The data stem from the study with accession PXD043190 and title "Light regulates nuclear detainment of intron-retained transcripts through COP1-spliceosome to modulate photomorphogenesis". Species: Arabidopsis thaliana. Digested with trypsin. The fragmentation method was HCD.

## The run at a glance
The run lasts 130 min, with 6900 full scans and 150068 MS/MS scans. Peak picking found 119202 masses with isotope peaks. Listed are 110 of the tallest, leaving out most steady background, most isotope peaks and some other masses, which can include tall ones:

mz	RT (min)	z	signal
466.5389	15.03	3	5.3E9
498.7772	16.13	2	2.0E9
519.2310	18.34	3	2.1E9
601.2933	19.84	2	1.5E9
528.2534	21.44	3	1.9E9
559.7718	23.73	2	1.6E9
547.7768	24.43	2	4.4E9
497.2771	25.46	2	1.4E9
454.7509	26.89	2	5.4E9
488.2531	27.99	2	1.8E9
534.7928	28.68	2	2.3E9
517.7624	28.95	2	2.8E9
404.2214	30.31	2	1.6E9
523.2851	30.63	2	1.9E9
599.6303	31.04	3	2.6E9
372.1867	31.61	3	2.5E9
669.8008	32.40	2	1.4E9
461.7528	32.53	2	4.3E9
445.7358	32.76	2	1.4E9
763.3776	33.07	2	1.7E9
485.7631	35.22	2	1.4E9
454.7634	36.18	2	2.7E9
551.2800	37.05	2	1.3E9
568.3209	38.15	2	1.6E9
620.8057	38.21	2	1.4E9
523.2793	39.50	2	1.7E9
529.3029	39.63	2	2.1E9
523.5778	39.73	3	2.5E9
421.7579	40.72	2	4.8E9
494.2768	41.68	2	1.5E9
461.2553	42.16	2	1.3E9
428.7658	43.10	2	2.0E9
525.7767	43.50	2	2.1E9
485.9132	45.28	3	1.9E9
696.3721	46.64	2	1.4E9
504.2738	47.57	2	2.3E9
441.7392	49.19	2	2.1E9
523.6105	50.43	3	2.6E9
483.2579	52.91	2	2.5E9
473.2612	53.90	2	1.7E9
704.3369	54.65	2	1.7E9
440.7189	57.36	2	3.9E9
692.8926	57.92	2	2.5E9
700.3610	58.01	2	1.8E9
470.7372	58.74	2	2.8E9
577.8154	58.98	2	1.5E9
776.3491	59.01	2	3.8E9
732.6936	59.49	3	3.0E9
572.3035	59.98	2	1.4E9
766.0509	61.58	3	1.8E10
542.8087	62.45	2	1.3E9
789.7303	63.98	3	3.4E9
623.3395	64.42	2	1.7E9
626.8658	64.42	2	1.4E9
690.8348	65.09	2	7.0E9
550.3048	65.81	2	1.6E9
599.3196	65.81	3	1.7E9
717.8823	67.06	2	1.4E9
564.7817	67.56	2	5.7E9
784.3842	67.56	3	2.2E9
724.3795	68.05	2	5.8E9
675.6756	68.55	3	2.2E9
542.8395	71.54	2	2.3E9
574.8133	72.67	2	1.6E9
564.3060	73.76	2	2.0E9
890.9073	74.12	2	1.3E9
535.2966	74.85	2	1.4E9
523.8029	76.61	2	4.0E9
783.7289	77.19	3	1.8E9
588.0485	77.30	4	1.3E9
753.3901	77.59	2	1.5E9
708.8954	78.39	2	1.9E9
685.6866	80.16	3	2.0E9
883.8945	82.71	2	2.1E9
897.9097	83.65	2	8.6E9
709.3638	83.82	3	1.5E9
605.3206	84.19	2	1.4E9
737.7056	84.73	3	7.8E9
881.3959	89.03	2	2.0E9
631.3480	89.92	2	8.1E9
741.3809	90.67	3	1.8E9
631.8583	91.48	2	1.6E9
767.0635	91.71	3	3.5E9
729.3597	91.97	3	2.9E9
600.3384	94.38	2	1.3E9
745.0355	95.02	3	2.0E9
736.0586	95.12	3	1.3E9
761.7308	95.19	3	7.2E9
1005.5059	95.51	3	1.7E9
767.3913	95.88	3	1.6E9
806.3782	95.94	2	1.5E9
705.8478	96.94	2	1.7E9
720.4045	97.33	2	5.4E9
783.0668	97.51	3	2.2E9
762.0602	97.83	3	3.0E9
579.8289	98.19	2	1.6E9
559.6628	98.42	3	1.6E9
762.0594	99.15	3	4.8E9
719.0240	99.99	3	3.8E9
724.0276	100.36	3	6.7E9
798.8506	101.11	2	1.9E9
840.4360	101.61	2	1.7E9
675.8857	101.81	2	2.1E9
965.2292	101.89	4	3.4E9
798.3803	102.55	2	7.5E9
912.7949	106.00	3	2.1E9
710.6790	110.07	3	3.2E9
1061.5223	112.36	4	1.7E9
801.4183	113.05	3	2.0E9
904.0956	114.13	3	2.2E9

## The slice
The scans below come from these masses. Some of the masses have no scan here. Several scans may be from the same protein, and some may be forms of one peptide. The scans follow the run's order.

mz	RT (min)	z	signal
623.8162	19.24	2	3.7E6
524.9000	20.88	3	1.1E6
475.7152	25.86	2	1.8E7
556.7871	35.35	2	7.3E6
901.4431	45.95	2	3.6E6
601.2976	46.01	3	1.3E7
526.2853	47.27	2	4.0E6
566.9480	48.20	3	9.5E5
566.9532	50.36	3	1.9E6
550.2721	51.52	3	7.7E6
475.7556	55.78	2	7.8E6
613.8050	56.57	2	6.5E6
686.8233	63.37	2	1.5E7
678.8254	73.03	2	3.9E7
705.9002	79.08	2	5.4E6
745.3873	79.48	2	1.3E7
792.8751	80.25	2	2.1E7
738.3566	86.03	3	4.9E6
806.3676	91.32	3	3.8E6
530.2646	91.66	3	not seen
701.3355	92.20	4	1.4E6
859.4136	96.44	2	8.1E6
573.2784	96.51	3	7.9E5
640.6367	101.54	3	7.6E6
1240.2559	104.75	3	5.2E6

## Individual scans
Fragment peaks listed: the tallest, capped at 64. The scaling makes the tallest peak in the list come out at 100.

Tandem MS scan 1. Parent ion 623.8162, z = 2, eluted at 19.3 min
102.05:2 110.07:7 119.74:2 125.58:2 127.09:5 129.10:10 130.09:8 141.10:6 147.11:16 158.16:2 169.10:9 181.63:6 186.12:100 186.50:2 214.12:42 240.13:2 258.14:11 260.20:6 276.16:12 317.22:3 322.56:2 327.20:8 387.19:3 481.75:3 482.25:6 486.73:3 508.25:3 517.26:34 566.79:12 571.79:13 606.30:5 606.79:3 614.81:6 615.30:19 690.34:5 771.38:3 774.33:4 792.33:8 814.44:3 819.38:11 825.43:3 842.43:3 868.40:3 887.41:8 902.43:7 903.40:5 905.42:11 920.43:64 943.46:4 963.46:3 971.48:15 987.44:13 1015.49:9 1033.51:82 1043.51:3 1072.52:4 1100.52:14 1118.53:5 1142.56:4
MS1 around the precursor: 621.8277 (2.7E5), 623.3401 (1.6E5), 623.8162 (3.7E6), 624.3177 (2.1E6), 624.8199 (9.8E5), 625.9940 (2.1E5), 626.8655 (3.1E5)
Best match: NVITEREEEK (firm)
From: Uncharacterized protein (At3g10880, A0A384L851)
Fragment matches:
ion	m/z
y1	147.11
y2	276.16
y5	690.34
y6	819.38
y7	920.43
y8	1033.51
y8^2	517.26
y9^2	566.79
b2	214.12
b3	327.20
b7	842.43
b8	971.48
b9	1100.52
y1-18	129.10
y1-17	130.09
y2-18	258.14
y3-18	387.19
y7-18	902.43
y7-17	903.40
y8-18	1015.49
y8-18^2	508.25
a2	186.12
a7	814.44
precursor-18^2	614.81
precursor-17^2	615.30
immonium E	102.05

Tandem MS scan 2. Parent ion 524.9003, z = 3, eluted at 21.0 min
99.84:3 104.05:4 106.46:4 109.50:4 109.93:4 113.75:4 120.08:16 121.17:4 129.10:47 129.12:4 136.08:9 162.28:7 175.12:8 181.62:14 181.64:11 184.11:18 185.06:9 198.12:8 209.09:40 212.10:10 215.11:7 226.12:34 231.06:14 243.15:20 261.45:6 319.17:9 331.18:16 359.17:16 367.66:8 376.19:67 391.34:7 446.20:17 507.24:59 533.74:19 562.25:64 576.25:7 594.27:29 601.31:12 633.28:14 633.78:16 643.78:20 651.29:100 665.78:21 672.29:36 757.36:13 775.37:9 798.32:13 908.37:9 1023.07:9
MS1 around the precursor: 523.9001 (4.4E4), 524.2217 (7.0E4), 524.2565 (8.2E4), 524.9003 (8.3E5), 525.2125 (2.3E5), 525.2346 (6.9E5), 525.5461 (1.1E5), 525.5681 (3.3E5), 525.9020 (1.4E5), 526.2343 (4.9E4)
Best match: NKPGGFSSM[+15.9949]GSMGSGR (firm)
From: Coatomer subunit delta (At5g05010, Q93Y22)
Fragment matches:
ion	m/z
y1	175.12
y3	319.17
y4	376.19
y5	507.24
y6	594.27
y7	651.29
y8	798.32
y14^2	665.78
b2	243.15
b6	601.31
b8	775.37
b11^2	533.74
y2-17	215.11
y4-17	359.17
y6-18	576.25
y7-18	633.28
y14-64^2	633.78
b2-17	226.12
b8-18	757.36
PGG internal	212.10
PGGFS internal	446.20
immonium M	104.05
immonium F	120.08

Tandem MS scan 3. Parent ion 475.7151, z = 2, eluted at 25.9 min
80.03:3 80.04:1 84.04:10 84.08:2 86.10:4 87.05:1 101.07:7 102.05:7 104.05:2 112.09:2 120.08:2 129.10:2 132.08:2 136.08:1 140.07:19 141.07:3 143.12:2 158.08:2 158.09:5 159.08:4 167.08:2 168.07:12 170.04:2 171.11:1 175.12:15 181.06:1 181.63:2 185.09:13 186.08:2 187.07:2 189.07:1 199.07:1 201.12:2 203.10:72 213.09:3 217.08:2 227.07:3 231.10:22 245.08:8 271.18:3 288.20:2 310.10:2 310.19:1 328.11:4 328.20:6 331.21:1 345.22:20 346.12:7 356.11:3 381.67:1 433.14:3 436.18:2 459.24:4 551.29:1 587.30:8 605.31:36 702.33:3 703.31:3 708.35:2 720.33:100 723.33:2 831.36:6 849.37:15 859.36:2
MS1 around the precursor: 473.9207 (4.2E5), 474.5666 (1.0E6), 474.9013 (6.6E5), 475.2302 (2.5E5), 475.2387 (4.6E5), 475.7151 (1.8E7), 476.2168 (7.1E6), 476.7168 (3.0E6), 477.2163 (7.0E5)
Best match: unidentified

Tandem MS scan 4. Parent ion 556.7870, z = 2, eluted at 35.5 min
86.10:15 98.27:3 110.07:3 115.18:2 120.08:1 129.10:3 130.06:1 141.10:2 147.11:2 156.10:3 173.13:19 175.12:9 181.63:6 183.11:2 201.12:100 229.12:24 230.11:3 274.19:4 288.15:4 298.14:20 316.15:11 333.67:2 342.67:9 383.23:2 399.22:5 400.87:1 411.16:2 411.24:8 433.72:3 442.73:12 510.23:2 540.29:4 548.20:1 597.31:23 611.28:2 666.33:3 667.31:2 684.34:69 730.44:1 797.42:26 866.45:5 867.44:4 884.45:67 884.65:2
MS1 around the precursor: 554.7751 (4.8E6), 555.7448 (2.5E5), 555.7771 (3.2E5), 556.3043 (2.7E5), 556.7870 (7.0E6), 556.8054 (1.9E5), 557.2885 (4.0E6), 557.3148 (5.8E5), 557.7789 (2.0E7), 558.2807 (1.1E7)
Best match: DISLSGEHVR (firm)
From: DNA gyrase subunit B, mitochondrial (GYRBM, Q94BZ7) (or a close relative)
Fragment matches:
ion	m/z
y1	175.12
y2	274.19
y3	411.24
y4	540.29
y5	597.31
y6	684.34
y6^2	342.67
y7	797.42
y7^2	399.22
y8	884.45
y8^2	442.73
b2	229.12
b3	316.15
y6-18	666.33
y6-17	667.31
y6-18^2	333.67
y8-18	866.45
y8-17	867.44
y8-18^2	433.72
b3-18	298.14
a2	201.12
a3	288.15
immonium L/I	86.10
immonium H	110.07

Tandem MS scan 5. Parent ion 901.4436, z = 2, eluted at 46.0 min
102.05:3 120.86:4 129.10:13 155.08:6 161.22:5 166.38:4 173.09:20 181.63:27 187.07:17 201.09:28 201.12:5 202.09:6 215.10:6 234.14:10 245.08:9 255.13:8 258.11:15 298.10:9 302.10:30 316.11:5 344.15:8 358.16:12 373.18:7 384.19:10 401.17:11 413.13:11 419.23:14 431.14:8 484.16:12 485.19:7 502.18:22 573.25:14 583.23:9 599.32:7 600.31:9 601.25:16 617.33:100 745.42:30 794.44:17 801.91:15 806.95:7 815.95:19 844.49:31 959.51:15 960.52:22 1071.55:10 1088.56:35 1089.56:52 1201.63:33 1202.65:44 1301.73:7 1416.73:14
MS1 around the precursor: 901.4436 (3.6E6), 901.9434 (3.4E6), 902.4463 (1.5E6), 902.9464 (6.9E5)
Best match: AEGEDVIEDVKPTGQSK (firm)
From: Coatomer subunit delta (At5g05010, Q93Y22)
Fragment matches:
ion	m/z
y2	234.14
y4	419.23
y6	617.33
y7	745.42
y8	844.49
y9	959.51
y10	1088.56
y11	1201.63
b2	201.09
b3	258.11
b5	502.18
b6	601.25
y1-18	129.10
y6-18	599.32
b5-18	484.16
b6-18	583.23
a2	173.09
a6	573.25
EG internal	187.07
DV internal	215.10
ED internal	245.08
EGE-18 internal	298.10
GED internal	302.10
EGE internal	316.11
EDV internal	344.15
IED internal	358.16
PTGQ internal	384.19
GEDV internal	401.17
EGED internal	431.14
immonium E	102.05
y11 13C	1202.65

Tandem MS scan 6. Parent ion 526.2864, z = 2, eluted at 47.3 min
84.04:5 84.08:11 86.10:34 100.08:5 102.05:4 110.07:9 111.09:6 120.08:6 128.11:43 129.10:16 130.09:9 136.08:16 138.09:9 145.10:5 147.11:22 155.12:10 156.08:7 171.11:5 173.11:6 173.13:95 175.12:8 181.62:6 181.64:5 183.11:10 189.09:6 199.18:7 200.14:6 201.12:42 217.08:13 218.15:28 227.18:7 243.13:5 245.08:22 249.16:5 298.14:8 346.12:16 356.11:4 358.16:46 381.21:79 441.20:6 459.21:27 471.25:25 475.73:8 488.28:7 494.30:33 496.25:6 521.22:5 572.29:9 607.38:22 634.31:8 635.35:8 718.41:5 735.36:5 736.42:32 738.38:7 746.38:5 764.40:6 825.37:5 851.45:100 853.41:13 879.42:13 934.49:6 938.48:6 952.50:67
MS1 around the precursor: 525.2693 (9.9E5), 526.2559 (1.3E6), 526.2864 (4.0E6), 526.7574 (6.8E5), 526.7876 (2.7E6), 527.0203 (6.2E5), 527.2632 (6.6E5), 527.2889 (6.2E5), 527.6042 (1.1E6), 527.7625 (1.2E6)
Best match: VTDELIYAK (firm)
From: RGS1-HXK1-interacting protein 1 (RHIP1, Q84K90)
Fragment matches:
ion	m/z
y1	147.11
y2	218.15
y3	381.21
y4	494.30
y5	607.38
y6	736.42
y7	851.45
y8	952.50
b2	201.12
y1-18	129.10
y1-17	130.09
y2-18	200.14
y6-18	718.41
y8-18	934.49
b2-18	183.11
b3-18	298.14
a2	173.13
TD-28 internal	189.09
LI-28 internal	199.18
TD internal	217.08
LI internal	227.18
EL internal	243.13
DE internal	245.08
TDE internal	346.12
DEL internal	358.16
TDEL internal	459.21
DELI internal	471.25
immonium E-18	84.04
immonium K-17	84.08
immonium L/I	86.10
immonium E	102.05
immonium Y	136.08

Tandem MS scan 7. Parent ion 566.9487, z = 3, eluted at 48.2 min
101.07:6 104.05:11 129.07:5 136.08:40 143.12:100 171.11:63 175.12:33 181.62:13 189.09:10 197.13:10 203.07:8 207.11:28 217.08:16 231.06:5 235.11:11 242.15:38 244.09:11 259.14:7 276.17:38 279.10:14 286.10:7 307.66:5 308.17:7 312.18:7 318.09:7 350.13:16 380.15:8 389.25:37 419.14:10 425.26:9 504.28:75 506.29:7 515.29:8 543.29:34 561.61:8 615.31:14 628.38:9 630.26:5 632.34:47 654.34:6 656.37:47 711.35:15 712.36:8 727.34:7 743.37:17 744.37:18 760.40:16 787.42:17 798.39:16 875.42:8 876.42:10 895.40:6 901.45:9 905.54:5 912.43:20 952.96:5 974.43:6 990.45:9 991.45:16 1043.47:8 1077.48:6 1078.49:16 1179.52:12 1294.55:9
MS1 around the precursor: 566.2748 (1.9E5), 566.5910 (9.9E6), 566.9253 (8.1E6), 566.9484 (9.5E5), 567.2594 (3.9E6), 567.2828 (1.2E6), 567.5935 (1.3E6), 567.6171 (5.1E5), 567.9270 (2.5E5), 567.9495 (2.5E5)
Best match: RGLSELMNSGNDIHR (firm)
From: RGS1-HXK1-interacting protein 1 (RHIP1, Q84K90)
Fragment matches:
ion	m/z
y1	175.12
y2	312.18
y3	425.26
y5	654.34
y6	711.35
y7	798.39
y8	912.43
y9	1043.47
y13^2	743.37
b5	543.29
b6	656.37
b7	787.42
b8	901.45
y8-17	895.40
a5	515.29
a6	628.38
immonium M	104.05
Further peaks fit a co-eluting peptide: GLAYDTSDDQQDITR/3 at m/z 566.59, with b2 171.11, b3 242.15, y2 276.17, y3 389.25, y4 504.28, y5 632.34, y6 760.40, y7 875.42, y8 990.45, y9 1077.48

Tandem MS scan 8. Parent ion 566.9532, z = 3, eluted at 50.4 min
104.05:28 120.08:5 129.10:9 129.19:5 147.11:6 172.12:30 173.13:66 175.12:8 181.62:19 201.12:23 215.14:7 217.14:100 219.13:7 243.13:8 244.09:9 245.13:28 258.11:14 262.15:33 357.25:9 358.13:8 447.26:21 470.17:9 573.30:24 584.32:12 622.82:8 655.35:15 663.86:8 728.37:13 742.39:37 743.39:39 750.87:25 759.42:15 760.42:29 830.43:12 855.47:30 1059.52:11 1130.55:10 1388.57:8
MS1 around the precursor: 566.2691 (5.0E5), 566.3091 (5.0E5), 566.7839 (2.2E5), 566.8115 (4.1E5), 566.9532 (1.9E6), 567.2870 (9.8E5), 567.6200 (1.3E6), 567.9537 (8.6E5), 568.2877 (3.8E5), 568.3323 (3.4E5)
Best match: unknown

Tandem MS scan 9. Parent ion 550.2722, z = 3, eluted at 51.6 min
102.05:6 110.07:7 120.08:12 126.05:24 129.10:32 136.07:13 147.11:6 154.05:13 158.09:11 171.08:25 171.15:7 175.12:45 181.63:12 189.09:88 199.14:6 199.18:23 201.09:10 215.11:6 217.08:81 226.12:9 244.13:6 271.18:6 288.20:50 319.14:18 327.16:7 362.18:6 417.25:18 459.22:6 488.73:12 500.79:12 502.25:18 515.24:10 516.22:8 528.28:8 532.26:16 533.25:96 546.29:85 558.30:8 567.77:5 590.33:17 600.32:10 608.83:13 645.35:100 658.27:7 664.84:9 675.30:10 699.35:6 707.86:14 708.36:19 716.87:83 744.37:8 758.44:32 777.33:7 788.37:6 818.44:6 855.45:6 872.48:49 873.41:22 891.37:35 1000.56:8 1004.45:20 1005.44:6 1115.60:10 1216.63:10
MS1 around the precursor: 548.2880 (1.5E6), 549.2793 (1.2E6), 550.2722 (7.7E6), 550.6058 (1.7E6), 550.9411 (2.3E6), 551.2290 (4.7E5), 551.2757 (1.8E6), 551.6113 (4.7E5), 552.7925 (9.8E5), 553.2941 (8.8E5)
Best match: SESETDKNIVEELR (firm)
From: Uncharacterized protein (At3g10880, A0A384L851)
Fragment matches:
ion	m/z
y1	175.12
y2	288.20
y3	417.25
y4	546.29
y5	645.35
y6	758.44
y7	872.48
y8^2	500.79
y9	1115.60
y9^2	558.30
y10^2	608.83
y12^2	716.87
b2	217.08
b7	777.33
b8	891.37
b9	1004.45
y1-17	158.09
y2-17	271.18
y4-18	528.28
y7-17	855.45
y10-17^2	600.32
y11-17^2	664.84
y12-18^2	707.86
y12-17^2	708.36
a2	189.09
DK internal	244.13
TDKN internal	459.22
immonium E	102.05

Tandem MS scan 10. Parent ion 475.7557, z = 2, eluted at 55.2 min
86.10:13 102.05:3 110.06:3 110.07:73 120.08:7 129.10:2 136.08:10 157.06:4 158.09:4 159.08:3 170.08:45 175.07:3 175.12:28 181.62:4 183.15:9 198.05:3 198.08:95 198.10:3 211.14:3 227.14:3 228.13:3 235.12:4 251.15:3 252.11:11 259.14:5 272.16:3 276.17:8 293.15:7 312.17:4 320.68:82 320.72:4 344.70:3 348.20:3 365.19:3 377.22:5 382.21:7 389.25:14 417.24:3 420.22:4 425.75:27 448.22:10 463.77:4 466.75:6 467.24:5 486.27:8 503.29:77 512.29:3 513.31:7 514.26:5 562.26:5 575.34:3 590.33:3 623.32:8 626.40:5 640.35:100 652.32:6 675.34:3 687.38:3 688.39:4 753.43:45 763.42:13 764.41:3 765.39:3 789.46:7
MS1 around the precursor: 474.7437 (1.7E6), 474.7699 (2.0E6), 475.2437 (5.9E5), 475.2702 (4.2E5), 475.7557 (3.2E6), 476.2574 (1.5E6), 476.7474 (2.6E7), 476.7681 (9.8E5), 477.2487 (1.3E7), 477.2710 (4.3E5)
Best match: GKFDNITR (good)
From: DNA polymerase V family (MSJ1.26, Q9FGF4)
Fragment matches:
ion	m/z
y1	175.12
y2	276.17
y3	389.25
y4	503.29
y6	765.39
b4	448.22
b5	562.26
b6	675.34
y1-17	158.09
y2-17	259.14
y4-17	486.27
a4	420.22
precursor-18^2	466.75
precursor-17^2	467.24
immonium L/I	86.10
immonium F	120.08

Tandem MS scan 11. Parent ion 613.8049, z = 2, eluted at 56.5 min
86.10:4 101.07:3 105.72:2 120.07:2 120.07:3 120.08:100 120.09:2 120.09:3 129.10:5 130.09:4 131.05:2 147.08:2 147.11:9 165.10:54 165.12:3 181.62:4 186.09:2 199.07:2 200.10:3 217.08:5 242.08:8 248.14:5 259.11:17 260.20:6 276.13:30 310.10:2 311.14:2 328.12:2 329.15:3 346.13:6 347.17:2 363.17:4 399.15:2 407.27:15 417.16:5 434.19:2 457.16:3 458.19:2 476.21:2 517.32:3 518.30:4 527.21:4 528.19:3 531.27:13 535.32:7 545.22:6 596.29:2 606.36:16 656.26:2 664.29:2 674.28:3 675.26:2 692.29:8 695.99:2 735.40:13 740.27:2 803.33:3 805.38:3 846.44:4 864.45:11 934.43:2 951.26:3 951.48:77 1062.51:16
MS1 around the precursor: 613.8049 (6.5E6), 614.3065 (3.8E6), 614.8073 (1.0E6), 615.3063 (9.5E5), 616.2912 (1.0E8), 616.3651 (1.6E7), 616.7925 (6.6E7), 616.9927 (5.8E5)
Best match: FQSEEAQFLK (firm)
From: RGS1-HXK1-interacting protein 1 (RHIP1, Q84K90)
Fragment matches:
ion	m/z
y1	147.11
y2	260.20
y3	407.27
y4	535.32
y5	606.36
y6	735.40
y7	864.45
y8	951.48
b2	276.13
b3	363.17
b6	692.29
y1-18	129.10
y1-17	130.09
y4-18	517.32
y4-17	518.30
y7-18	846.44
y9-18^2	531.27
b2-17	259.11
b6-18	674.28
b6-17	675.26
b7-17	803.33
a2	248.14
a6	664.29
SE-18 internal	199.07
AQ internal	200.10
SE internal	217.08
EAQ-18 internal	311.14
EAQ internal	329.15
SEE internal	346.13
AQF internal	347.17
SEEA internal	417.16
EEAQ internal	458.19
EAQF internal	476.21
immonium L/I	86.10
immonium Q	101.07
immonium F	120.08

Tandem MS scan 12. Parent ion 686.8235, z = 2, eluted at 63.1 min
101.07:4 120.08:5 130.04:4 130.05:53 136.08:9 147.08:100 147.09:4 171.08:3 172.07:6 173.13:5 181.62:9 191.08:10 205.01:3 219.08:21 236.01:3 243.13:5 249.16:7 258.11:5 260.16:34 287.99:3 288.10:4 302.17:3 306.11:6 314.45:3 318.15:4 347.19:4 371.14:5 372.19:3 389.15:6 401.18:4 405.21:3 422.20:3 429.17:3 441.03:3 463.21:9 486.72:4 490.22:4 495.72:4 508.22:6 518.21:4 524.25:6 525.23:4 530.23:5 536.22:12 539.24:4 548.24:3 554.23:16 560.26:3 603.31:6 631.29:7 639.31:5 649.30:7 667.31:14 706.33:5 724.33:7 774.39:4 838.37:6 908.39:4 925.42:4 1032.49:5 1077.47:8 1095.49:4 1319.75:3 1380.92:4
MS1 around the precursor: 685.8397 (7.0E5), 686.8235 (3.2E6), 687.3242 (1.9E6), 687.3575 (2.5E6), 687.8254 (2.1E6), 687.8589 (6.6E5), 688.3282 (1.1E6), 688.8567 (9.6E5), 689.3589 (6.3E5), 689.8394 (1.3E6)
Best match: M[+15.9949]ASTFIGNSTSIQ (firm)
From: Tubulin beta-3 chain (TUBB3, Q9ASR0) (or a close relative)
Fragment matches:
ion	m/z
y1	147.08
y2	260.16
y3	347.19
y7	706.33
b2	219.08
b3	306.11
b5	554.23
b6	667.31
b7	724.33
b8	838.37
b9	925.42
y1-17	130.05
y2-17	243.13
b3-18	288.10
b4-18	389.15
b5-18	536.22
b6-64	603.31
b6-18	649.30
b9-17	908.39
b11-18	1095.49
a2	191.08
a6	639.31
GN internal	172.07
immonium Q	101.07
immonium F	120.08

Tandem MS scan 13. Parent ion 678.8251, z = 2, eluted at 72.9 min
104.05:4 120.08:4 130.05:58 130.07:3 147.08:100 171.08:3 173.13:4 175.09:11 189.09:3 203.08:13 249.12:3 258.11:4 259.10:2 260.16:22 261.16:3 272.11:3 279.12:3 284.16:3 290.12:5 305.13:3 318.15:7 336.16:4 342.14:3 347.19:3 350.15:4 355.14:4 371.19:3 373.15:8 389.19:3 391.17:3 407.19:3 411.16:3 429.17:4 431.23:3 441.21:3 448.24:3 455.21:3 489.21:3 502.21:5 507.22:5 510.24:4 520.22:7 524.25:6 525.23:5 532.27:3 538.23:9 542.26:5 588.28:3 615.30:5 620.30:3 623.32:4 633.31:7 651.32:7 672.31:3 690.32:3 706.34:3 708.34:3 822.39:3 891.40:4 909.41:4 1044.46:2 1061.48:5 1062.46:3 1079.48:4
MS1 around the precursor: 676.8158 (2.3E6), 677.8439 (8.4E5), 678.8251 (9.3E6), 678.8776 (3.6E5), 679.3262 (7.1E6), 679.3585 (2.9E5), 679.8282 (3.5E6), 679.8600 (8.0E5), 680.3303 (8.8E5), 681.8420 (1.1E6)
Against scan 12, this peptide measures about 16.00 Da lighter. The peaks in common include scan 12's y1, y2, y3 and y7. Shifted by that mass: scan 12's b2 to 203.08, b3 to 290.12, b5 to 538.23, b6 to 651.32, b7 to 708.34.
Best match: MASTFIGNSTSIQ (firm)
From: Tubulin beta-3 chain (TUBB3, Q9ASR0) (or a close relative)
Fragment matches:
ion	m/z
y1	147.08
y2	260.16
y3	347.19
y4	448.24
y7	706.34
b2	203.08
b3	290.12
b4	391.17
b5	538.23
b6	651.32
b7	708.34
b8	822.39
b9	909.41
y1-17	130.05
b3-18	272.11
b4-18	373.15
b5-18	520.22
b6-18	633.31
b9-18	891.40
b11-18	1079.48
a2	175.09
a5	510.24
a6	623.32
ST-18 internal	171.08
ST internal	189.09
TF internal	249.12
GNS internal	259.10
FI internal	261.16
STF-18 internal	318.15
STF internal	336.16
ASTF internal	407.19
immonium M	104.05
immonium F	120.08

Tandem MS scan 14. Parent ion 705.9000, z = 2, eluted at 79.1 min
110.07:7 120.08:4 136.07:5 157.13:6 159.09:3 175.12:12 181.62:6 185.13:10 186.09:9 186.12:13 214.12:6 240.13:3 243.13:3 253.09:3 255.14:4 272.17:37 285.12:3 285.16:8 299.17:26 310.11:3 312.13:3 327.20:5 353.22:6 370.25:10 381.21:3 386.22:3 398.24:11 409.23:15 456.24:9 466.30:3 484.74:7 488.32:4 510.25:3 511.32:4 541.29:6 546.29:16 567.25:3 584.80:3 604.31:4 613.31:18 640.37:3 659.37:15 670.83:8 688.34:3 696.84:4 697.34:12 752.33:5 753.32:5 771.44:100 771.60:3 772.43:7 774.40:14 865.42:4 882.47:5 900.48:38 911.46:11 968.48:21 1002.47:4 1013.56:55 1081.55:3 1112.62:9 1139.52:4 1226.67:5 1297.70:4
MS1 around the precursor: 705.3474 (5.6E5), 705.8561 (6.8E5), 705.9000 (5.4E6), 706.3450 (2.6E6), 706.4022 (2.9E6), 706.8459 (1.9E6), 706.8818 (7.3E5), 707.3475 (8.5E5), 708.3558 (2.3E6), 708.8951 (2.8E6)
Best match: IANVLEPGETVLR (firm)
From: Uncharacterized protein T5E8_190 (T5E8_190, Q9FY76)
Fragment matches:
ion	m/z
y1	175.12
y4	488.32
y7	771.44
y7^2	386.22
y8	900.48
y9	1013.56
y10	1112.62
y11	1226.67
y12	1297.70
b2	185.13
b3	299.17
b4	398.24
b5	511.32
y3-17	370.25
y8-18	882.47
b4-17	381.21
a2	157.13
AN internal	186.09
NV-28 internal	186.12
NV internal	214.12
LE internal	243.13
ANV internal	285.16
NVL internal	327.20

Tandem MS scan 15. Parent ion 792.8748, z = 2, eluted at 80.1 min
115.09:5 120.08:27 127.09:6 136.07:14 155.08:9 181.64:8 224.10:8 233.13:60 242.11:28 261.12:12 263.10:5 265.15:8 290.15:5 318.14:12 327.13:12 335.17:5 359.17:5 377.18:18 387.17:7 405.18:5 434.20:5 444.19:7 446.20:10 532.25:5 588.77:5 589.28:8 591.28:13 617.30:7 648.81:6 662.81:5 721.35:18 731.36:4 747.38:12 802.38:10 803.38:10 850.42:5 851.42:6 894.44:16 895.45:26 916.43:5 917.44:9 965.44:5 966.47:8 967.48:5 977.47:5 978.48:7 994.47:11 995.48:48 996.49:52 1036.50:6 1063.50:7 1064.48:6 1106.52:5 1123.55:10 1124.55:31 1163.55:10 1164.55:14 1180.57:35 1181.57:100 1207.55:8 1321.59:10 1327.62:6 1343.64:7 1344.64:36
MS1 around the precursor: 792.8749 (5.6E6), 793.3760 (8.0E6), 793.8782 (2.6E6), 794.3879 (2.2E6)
Best match: SGPYGQTFRPDNFV (firm)
From: Tubulin beta-3 chain (TUBB3, Q9ASR0)
Fragment matches:
ion	m/z
y2	265.15
y5	591.28
y6	747.38
y7	894.44
y8	995.48
y9	1123.55
y10	1180.57
y11	1343.64
b3	242.11
b4	405.18
b9	994.47
y8-18	977.47
y8-17	978.48
y9-17	1106.52
y10-17	1163.55
b3-18	224.10
b4-18	387.17
b5-18	444.19
a4	377.18
GPY internal	318.14
PDN internal	327.13
GQTF internal	434.20
PYGQ internal	446.20
immonium F	120.08
immonium Y	136.07
y8 13C	996.49
y10-17 13C	1164.55

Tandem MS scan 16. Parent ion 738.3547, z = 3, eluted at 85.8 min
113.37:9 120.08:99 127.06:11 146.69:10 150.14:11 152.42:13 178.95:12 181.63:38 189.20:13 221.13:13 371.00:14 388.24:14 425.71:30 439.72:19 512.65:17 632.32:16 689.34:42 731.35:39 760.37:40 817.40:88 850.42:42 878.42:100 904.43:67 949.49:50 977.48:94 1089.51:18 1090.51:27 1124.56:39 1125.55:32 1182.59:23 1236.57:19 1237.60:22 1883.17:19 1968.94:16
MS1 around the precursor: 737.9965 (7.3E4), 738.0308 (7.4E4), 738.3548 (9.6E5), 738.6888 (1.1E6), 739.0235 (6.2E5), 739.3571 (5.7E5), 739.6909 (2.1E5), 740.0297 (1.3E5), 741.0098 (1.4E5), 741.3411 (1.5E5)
Best match: TFRPDNFVFGQSGAGNNWAK (good)
From: Tubulin beta-3 chain (TUBB3, Q9ASR0)
Fragment matches:
ion	m/z
y5	632.32
y6	689.34
y7	760.37
y8	817.40
y9	904.43
y11	1089.51
y12	1236.57
b6	731.35
b7	878.42
b7^2	439.72
b8	977.48
b9	1124.56
a2	221.13
a7	850.42
a8	949.49
immonium F	120.08

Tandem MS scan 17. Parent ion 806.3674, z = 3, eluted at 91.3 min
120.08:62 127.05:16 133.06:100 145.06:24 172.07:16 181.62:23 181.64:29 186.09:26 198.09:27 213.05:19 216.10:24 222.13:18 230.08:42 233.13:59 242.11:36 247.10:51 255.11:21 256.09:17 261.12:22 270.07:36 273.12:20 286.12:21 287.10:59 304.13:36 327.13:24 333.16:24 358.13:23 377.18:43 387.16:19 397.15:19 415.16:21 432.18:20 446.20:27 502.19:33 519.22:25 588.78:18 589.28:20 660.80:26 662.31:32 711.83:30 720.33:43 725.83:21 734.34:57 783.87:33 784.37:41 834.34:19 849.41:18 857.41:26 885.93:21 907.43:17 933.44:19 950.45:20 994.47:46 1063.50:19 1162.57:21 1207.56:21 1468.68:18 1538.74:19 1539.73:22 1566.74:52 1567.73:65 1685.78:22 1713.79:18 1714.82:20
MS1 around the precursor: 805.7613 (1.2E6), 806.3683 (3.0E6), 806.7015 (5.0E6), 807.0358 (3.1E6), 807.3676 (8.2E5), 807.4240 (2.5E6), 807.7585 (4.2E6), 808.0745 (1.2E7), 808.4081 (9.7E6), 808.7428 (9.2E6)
Best match: SGPYGQTFRPDNFVFGQSGAGNN (firm)
From: Tubulin beta-3 chain (TUBB3, Q9ASR0)
Fragment matches:
ion	m/z
y1	133.06
y2	247.10
y3	304.13
y5	432.18
y6	519.22
y10	950.45
b2	145.06
b3	242.11
b9	994.47
b12^2	660.80
b13^2	734.34
b14	1566.74
b14^2	783.87
b15	1713.79
b15^2	857.41
b16^2	885.93
y2-17	230.08
y3-18	286.12
y3-17	287.10
y4-17	358.13
y5-17	415.16
y6-17	502.19
y9-17	834.34
b2-18	127.05
b4-18	387.16
b13-17^2	725.83
a14	1538.74
GN internal	172.07
GQ internal	186.09
QS-18 internal	198.09
QS internal	216.10
PY-28 internal	233.13
GQS-18 internal	255.11
PY internal	261.12
GQS internal	273.12
PDN internal	327.13
FGQ internal	333.16
QTF internal	377.18
PYGQ internal	446.20
PDNFVF internal	720.33
immonium F	120.08
b14^2 13C	784.37
a14 13C	1539.73
b14 13C	1567.73

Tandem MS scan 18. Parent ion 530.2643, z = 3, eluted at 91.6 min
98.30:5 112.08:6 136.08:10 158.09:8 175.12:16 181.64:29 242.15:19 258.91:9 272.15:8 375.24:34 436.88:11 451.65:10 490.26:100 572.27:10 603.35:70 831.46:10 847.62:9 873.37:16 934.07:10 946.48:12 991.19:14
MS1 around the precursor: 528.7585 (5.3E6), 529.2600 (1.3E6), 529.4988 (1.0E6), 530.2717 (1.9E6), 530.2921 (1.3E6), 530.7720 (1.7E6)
Best match: LQTDNADDLLDSLR (firm)
From: Uncharacterized protein (At3g10880, A0A384L851)
Fragment matches:
ion	m/z
y1	175.12
y3	375.24
y4	490.26
y5	603.35
y7	831.46
y8	946.48
b2	242.15
b5	572.27
b8	873.37
y1-17	158.09

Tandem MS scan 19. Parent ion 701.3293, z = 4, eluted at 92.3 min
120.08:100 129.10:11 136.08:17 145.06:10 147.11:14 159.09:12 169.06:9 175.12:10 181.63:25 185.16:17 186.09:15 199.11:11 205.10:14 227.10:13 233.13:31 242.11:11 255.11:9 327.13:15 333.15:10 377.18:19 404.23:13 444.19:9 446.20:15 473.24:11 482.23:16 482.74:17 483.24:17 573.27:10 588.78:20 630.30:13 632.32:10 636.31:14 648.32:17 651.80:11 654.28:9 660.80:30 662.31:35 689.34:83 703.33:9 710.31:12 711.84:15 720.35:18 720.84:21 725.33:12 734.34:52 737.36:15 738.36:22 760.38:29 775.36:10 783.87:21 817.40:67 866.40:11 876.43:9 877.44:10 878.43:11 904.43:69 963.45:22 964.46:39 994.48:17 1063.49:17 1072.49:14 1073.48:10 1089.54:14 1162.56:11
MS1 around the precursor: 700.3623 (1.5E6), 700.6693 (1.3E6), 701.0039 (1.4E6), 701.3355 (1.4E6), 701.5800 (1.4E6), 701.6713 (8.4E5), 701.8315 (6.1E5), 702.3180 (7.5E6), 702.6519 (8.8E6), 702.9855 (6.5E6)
Compared with scan 17, this peptide measures about 385.21 Da heavier. The peaks in common include that scan's b2, b3, b9, b12^2, b13^2 and b14^2. Shifted by that mass: that scan's y2 to 632.32 (y5 here), y3 to 689.34 (y6 here), y5 to 817.40 (y8 here), y6 to 904.43 (y9 here).
Best match: SGPYGQTFRPDNFVFGQSGAGNNWAK (firm)
From: Tubulin beta-3 chain (TUBB3, Q9ASR0)
Fragment matches:
ion	m/z
y1	147.11
y3	404.23
y5	632.32
y6	689.34
y7	760.38
y8	817.40
y9	904.43
y20^3	738.36
b2	145.06
b3	242.11
b9	994.48
b12^2	660.80
b13^2	734.34
b14^2	783.87
y1-18	129.10
y11-17	1072.49
y21-17^2	1162.56
b5-18	444.19
b12-18^2	651.80
b13-18^2	725.33
b14-17^2	775.36
GQ internal	186.09
FG internal	205.10
PDN internal	327.13
QTF internal	377.18
PDNFV internal	573.27
immonium F	120.08
immonium Y	136.08
immonium W	159.09
Further peaks fit a co-eluting peptide: IVMELYADTTPETAENFR/3 at m/z 700.67, with y1 175.12, y5 636.31, y6 737.36, y7 866.40, y8 963.45

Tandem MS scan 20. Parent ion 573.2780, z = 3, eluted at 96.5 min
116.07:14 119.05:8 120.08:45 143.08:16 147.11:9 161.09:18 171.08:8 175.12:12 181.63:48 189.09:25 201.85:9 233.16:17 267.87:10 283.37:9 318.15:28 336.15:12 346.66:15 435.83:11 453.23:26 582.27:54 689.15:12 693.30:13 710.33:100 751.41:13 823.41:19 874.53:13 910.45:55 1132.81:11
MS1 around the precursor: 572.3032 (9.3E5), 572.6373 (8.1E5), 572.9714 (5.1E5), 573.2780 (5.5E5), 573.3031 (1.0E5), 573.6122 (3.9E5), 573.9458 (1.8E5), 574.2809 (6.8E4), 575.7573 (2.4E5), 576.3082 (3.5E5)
Best match: STFIGNSTSIQEMFR (firm)
From: Tubulin beta-3 chain (TUBB3, Q9ASR0) (or a close relative)
Fragment matches:
ion	m/z
y1	175.12
y3	453.23
y4	582.27
y5	710.33
y6	823.41
y7	910.45
b2	189.09
b3	336.15
y5-17	693.30
y5-18^2	346.66
b2-18	171.08
b3-18	318.15
a2	161.09
immonium F	120.08

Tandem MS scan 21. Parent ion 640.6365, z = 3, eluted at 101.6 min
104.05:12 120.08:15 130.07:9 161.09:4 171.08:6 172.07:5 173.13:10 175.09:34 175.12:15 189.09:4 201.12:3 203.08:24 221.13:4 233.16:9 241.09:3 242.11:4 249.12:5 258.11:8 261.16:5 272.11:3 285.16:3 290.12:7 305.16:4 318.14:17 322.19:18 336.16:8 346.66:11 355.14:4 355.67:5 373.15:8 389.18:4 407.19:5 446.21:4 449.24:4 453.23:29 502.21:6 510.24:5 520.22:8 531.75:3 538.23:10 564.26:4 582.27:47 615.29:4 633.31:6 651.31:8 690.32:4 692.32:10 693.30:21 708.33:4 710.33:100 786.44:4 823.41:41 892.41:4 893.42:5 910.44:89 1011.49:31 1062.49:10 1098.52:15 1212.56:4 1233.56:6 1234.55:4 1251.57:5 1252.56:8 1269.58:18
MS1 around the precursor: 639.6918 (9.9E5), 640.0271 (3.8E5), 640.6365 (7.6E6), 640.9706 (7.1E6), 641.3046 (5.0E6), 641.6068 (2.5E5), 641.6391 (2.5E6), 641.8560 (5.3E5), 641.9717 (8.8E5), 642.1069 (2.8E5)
Against scan 20, this peptide measures about 202.08 Da heavier. Shared peaks include that scan's y1, y3, y4, y5, y6 and y7. Shifted by that mass: scan 20's b3 to 538.23 (b5 here).
Best match: MASTFIGNSTSIQEMFR (firm)
From: Tubulin beta-3 chain (TUBB3, Q9ASR0) (or a close relative)
Fragment matches:
ion	m/z
y1	175.12
y2	322.19
y3	453.23
y4	582.27
y5	710.33
y5^2	355.67
y6	823.41
y7	910.44
y8	1011.49
y9	1098.52
y10	1212.56
y11	1269.58
b2	203.08
b3	290.12
b5	538.23
b6	651.31
b7	708.33
y2-17	305.16
y4-18	564.26
y5-18	692.32
y5-17	693.30
y5-18^2	346.66
y7-17	893.42
y11-18	1251.57
y11-17	1252.56
b3-18	272.11
b4-18	373.15
b5-18	520.22
b6-18	633.31
b7-18	690.32
a2	175.09
a5	510.24
ST-28 internal	161.09
ST-18 internal	171.08
GN internal	172.07
SI-28 internal	173.13
ST internal	189.09
SI internal	201.12
TF-28 internal	221.13
FI-28 internal	233.16
TF internal	249.12
QE internal	258.11
FI internal	261.16
IGN internal	285.16
STF-18 internal	318.14
STF internal	336.16
ASTF internal	407.19
STFI internal	449.24
immonium M	104.05
immonium F	120.08

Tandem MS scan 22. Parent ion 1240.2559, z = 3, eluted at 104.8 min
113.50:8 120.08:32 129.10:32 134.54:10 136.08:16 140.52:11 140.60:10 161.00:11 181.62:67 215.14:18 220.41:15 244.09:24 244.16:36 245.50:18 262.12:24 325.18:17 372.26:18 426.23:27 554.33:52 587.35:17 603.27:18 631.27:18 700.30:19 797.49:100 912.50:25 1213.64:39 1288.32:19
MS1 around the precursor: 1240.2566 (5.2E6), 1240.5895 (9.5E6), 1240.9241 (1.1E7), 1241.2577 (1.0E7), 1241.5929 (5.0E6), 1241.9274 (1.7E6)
Best match: LESGFNELSISSGGGGGYGSGSGFGMISDVDPINTKPK (tentative)
From: Coatomer subunit delta (At5g05010, Q93Y22), if the peptide is right
Fragment matches:
ion	m/z
y2	244.16
y3	372.26
y5	587.35
y7	797.49
y8	912.50
y11	1213.64
y1-18	129.10
b6-17	631.27
a2	215.14
NE internal	244.09
FN internal	262.12
PIN internal	325.18
PINT internal	426.23
immonium F	120.08
immonium Y	136.08

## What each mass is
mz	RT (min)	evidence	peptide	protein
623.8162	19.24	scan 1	NVITEREEEK	Uncharacterized protein (A0A384L851)
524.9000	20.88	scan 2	NKPGGFSSM[+15.9949]GSMGSGR	At5g05010
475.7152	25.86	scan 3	no label	-
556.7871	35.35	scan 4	DISLSGEHVR	GYRBM (or a close relative)
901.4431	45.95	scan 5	AEGEDVIEDVKPTGQSK	At5g05010
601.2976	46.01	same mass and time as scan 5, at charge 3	AEGEDVIEDVKPTGQSK	At5g05010
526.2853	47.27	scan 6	VTDELIYAK	RHIP1
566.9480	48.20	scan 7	RGLSELMNSGNDIHR	RHIP1
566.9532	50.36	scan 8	no label	-
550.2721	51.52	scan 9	SESETDKNIVEELR	Uncharacterized protein (A0A384L851)
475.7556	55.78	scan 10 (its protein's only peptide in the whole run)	GKFDNITR	MSJ1.26 (rests on one peptide)
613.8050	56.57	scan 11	FQSEEAQFLK	RHIP1
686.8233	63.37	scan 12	M[+15.9949]ASTFIGNSTSIQ	TUBB3 (or a close relative)
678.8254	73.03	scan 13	MASTFIGNSTSIQ	TUBB3 (or a close relative)
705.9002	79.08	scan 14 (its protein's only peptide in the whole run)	IANVLEPGETVLR	Uncharacterized protein T5E8_190 (Q9FY76) (rests on one peptide)
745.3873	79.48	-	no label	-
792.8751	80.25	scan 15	SGPYGQTFRPDNFV	TUBB3
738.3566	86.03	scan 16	TFRPDNFVFGQSGAGNNWAK	TUBB3
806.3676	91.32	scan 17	SGPYGQTFRPDNFVFGQSGAGNN	TUBB3
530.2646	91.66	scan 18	LQTDNADDLLDSLR	Uncharacterized protein (A0A384L851)
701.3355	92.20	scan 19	SGPYGQTFRPDNFVFGQSGAGNNWAK	TUBB3
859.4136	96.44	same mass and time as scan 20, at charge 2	STFIGNSTSIQEMFR	TUBB3 (or a close relative)
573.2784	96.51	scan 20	STFIGNSTSIQEMFR	TUBB3 (or a close relative)
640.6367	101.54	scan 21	MASTFIGNSTSIQEMFR	TUBB3 (or a close relative)
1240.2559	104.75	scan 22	LESGFNELSISSGGGGGYGSGSGFGMISDVDPINTKPK (uncertain)	At5g05010, if the peptide is right

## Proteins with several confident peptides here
- Scans 1, 9 and 18: 3 peptides of Uncharacterized protein (At3g10880, A0A384L851). These scans cover residues 223-236, 266-279 and 294-303 of its 319 residues.
- Scans 2 and 5: 2 peptides of Coatomer subunit delta (At5g05010, Q93Y22). These scans cover residues 174-189 and 259-275 of its 527 residues. Scan 22 may belong here too.
- Scans 6, 7 and 11: 3 peptides of RGS1-HXK1-interacting protein 1 (RHIP1, Q84K90). These scans cover residues 102-110, 143-152 and 187-201 of its 263 residues.
- Scans 12, 13, 15, 16, 17, 19, 20 and 21: 7 peptides of Tubulin beta-3 chain (TUBB3, Q9ASR0). These scans cover residues 78-103 and 363-379 of its 450 residues. 3 of the peptides could also come from a close relative.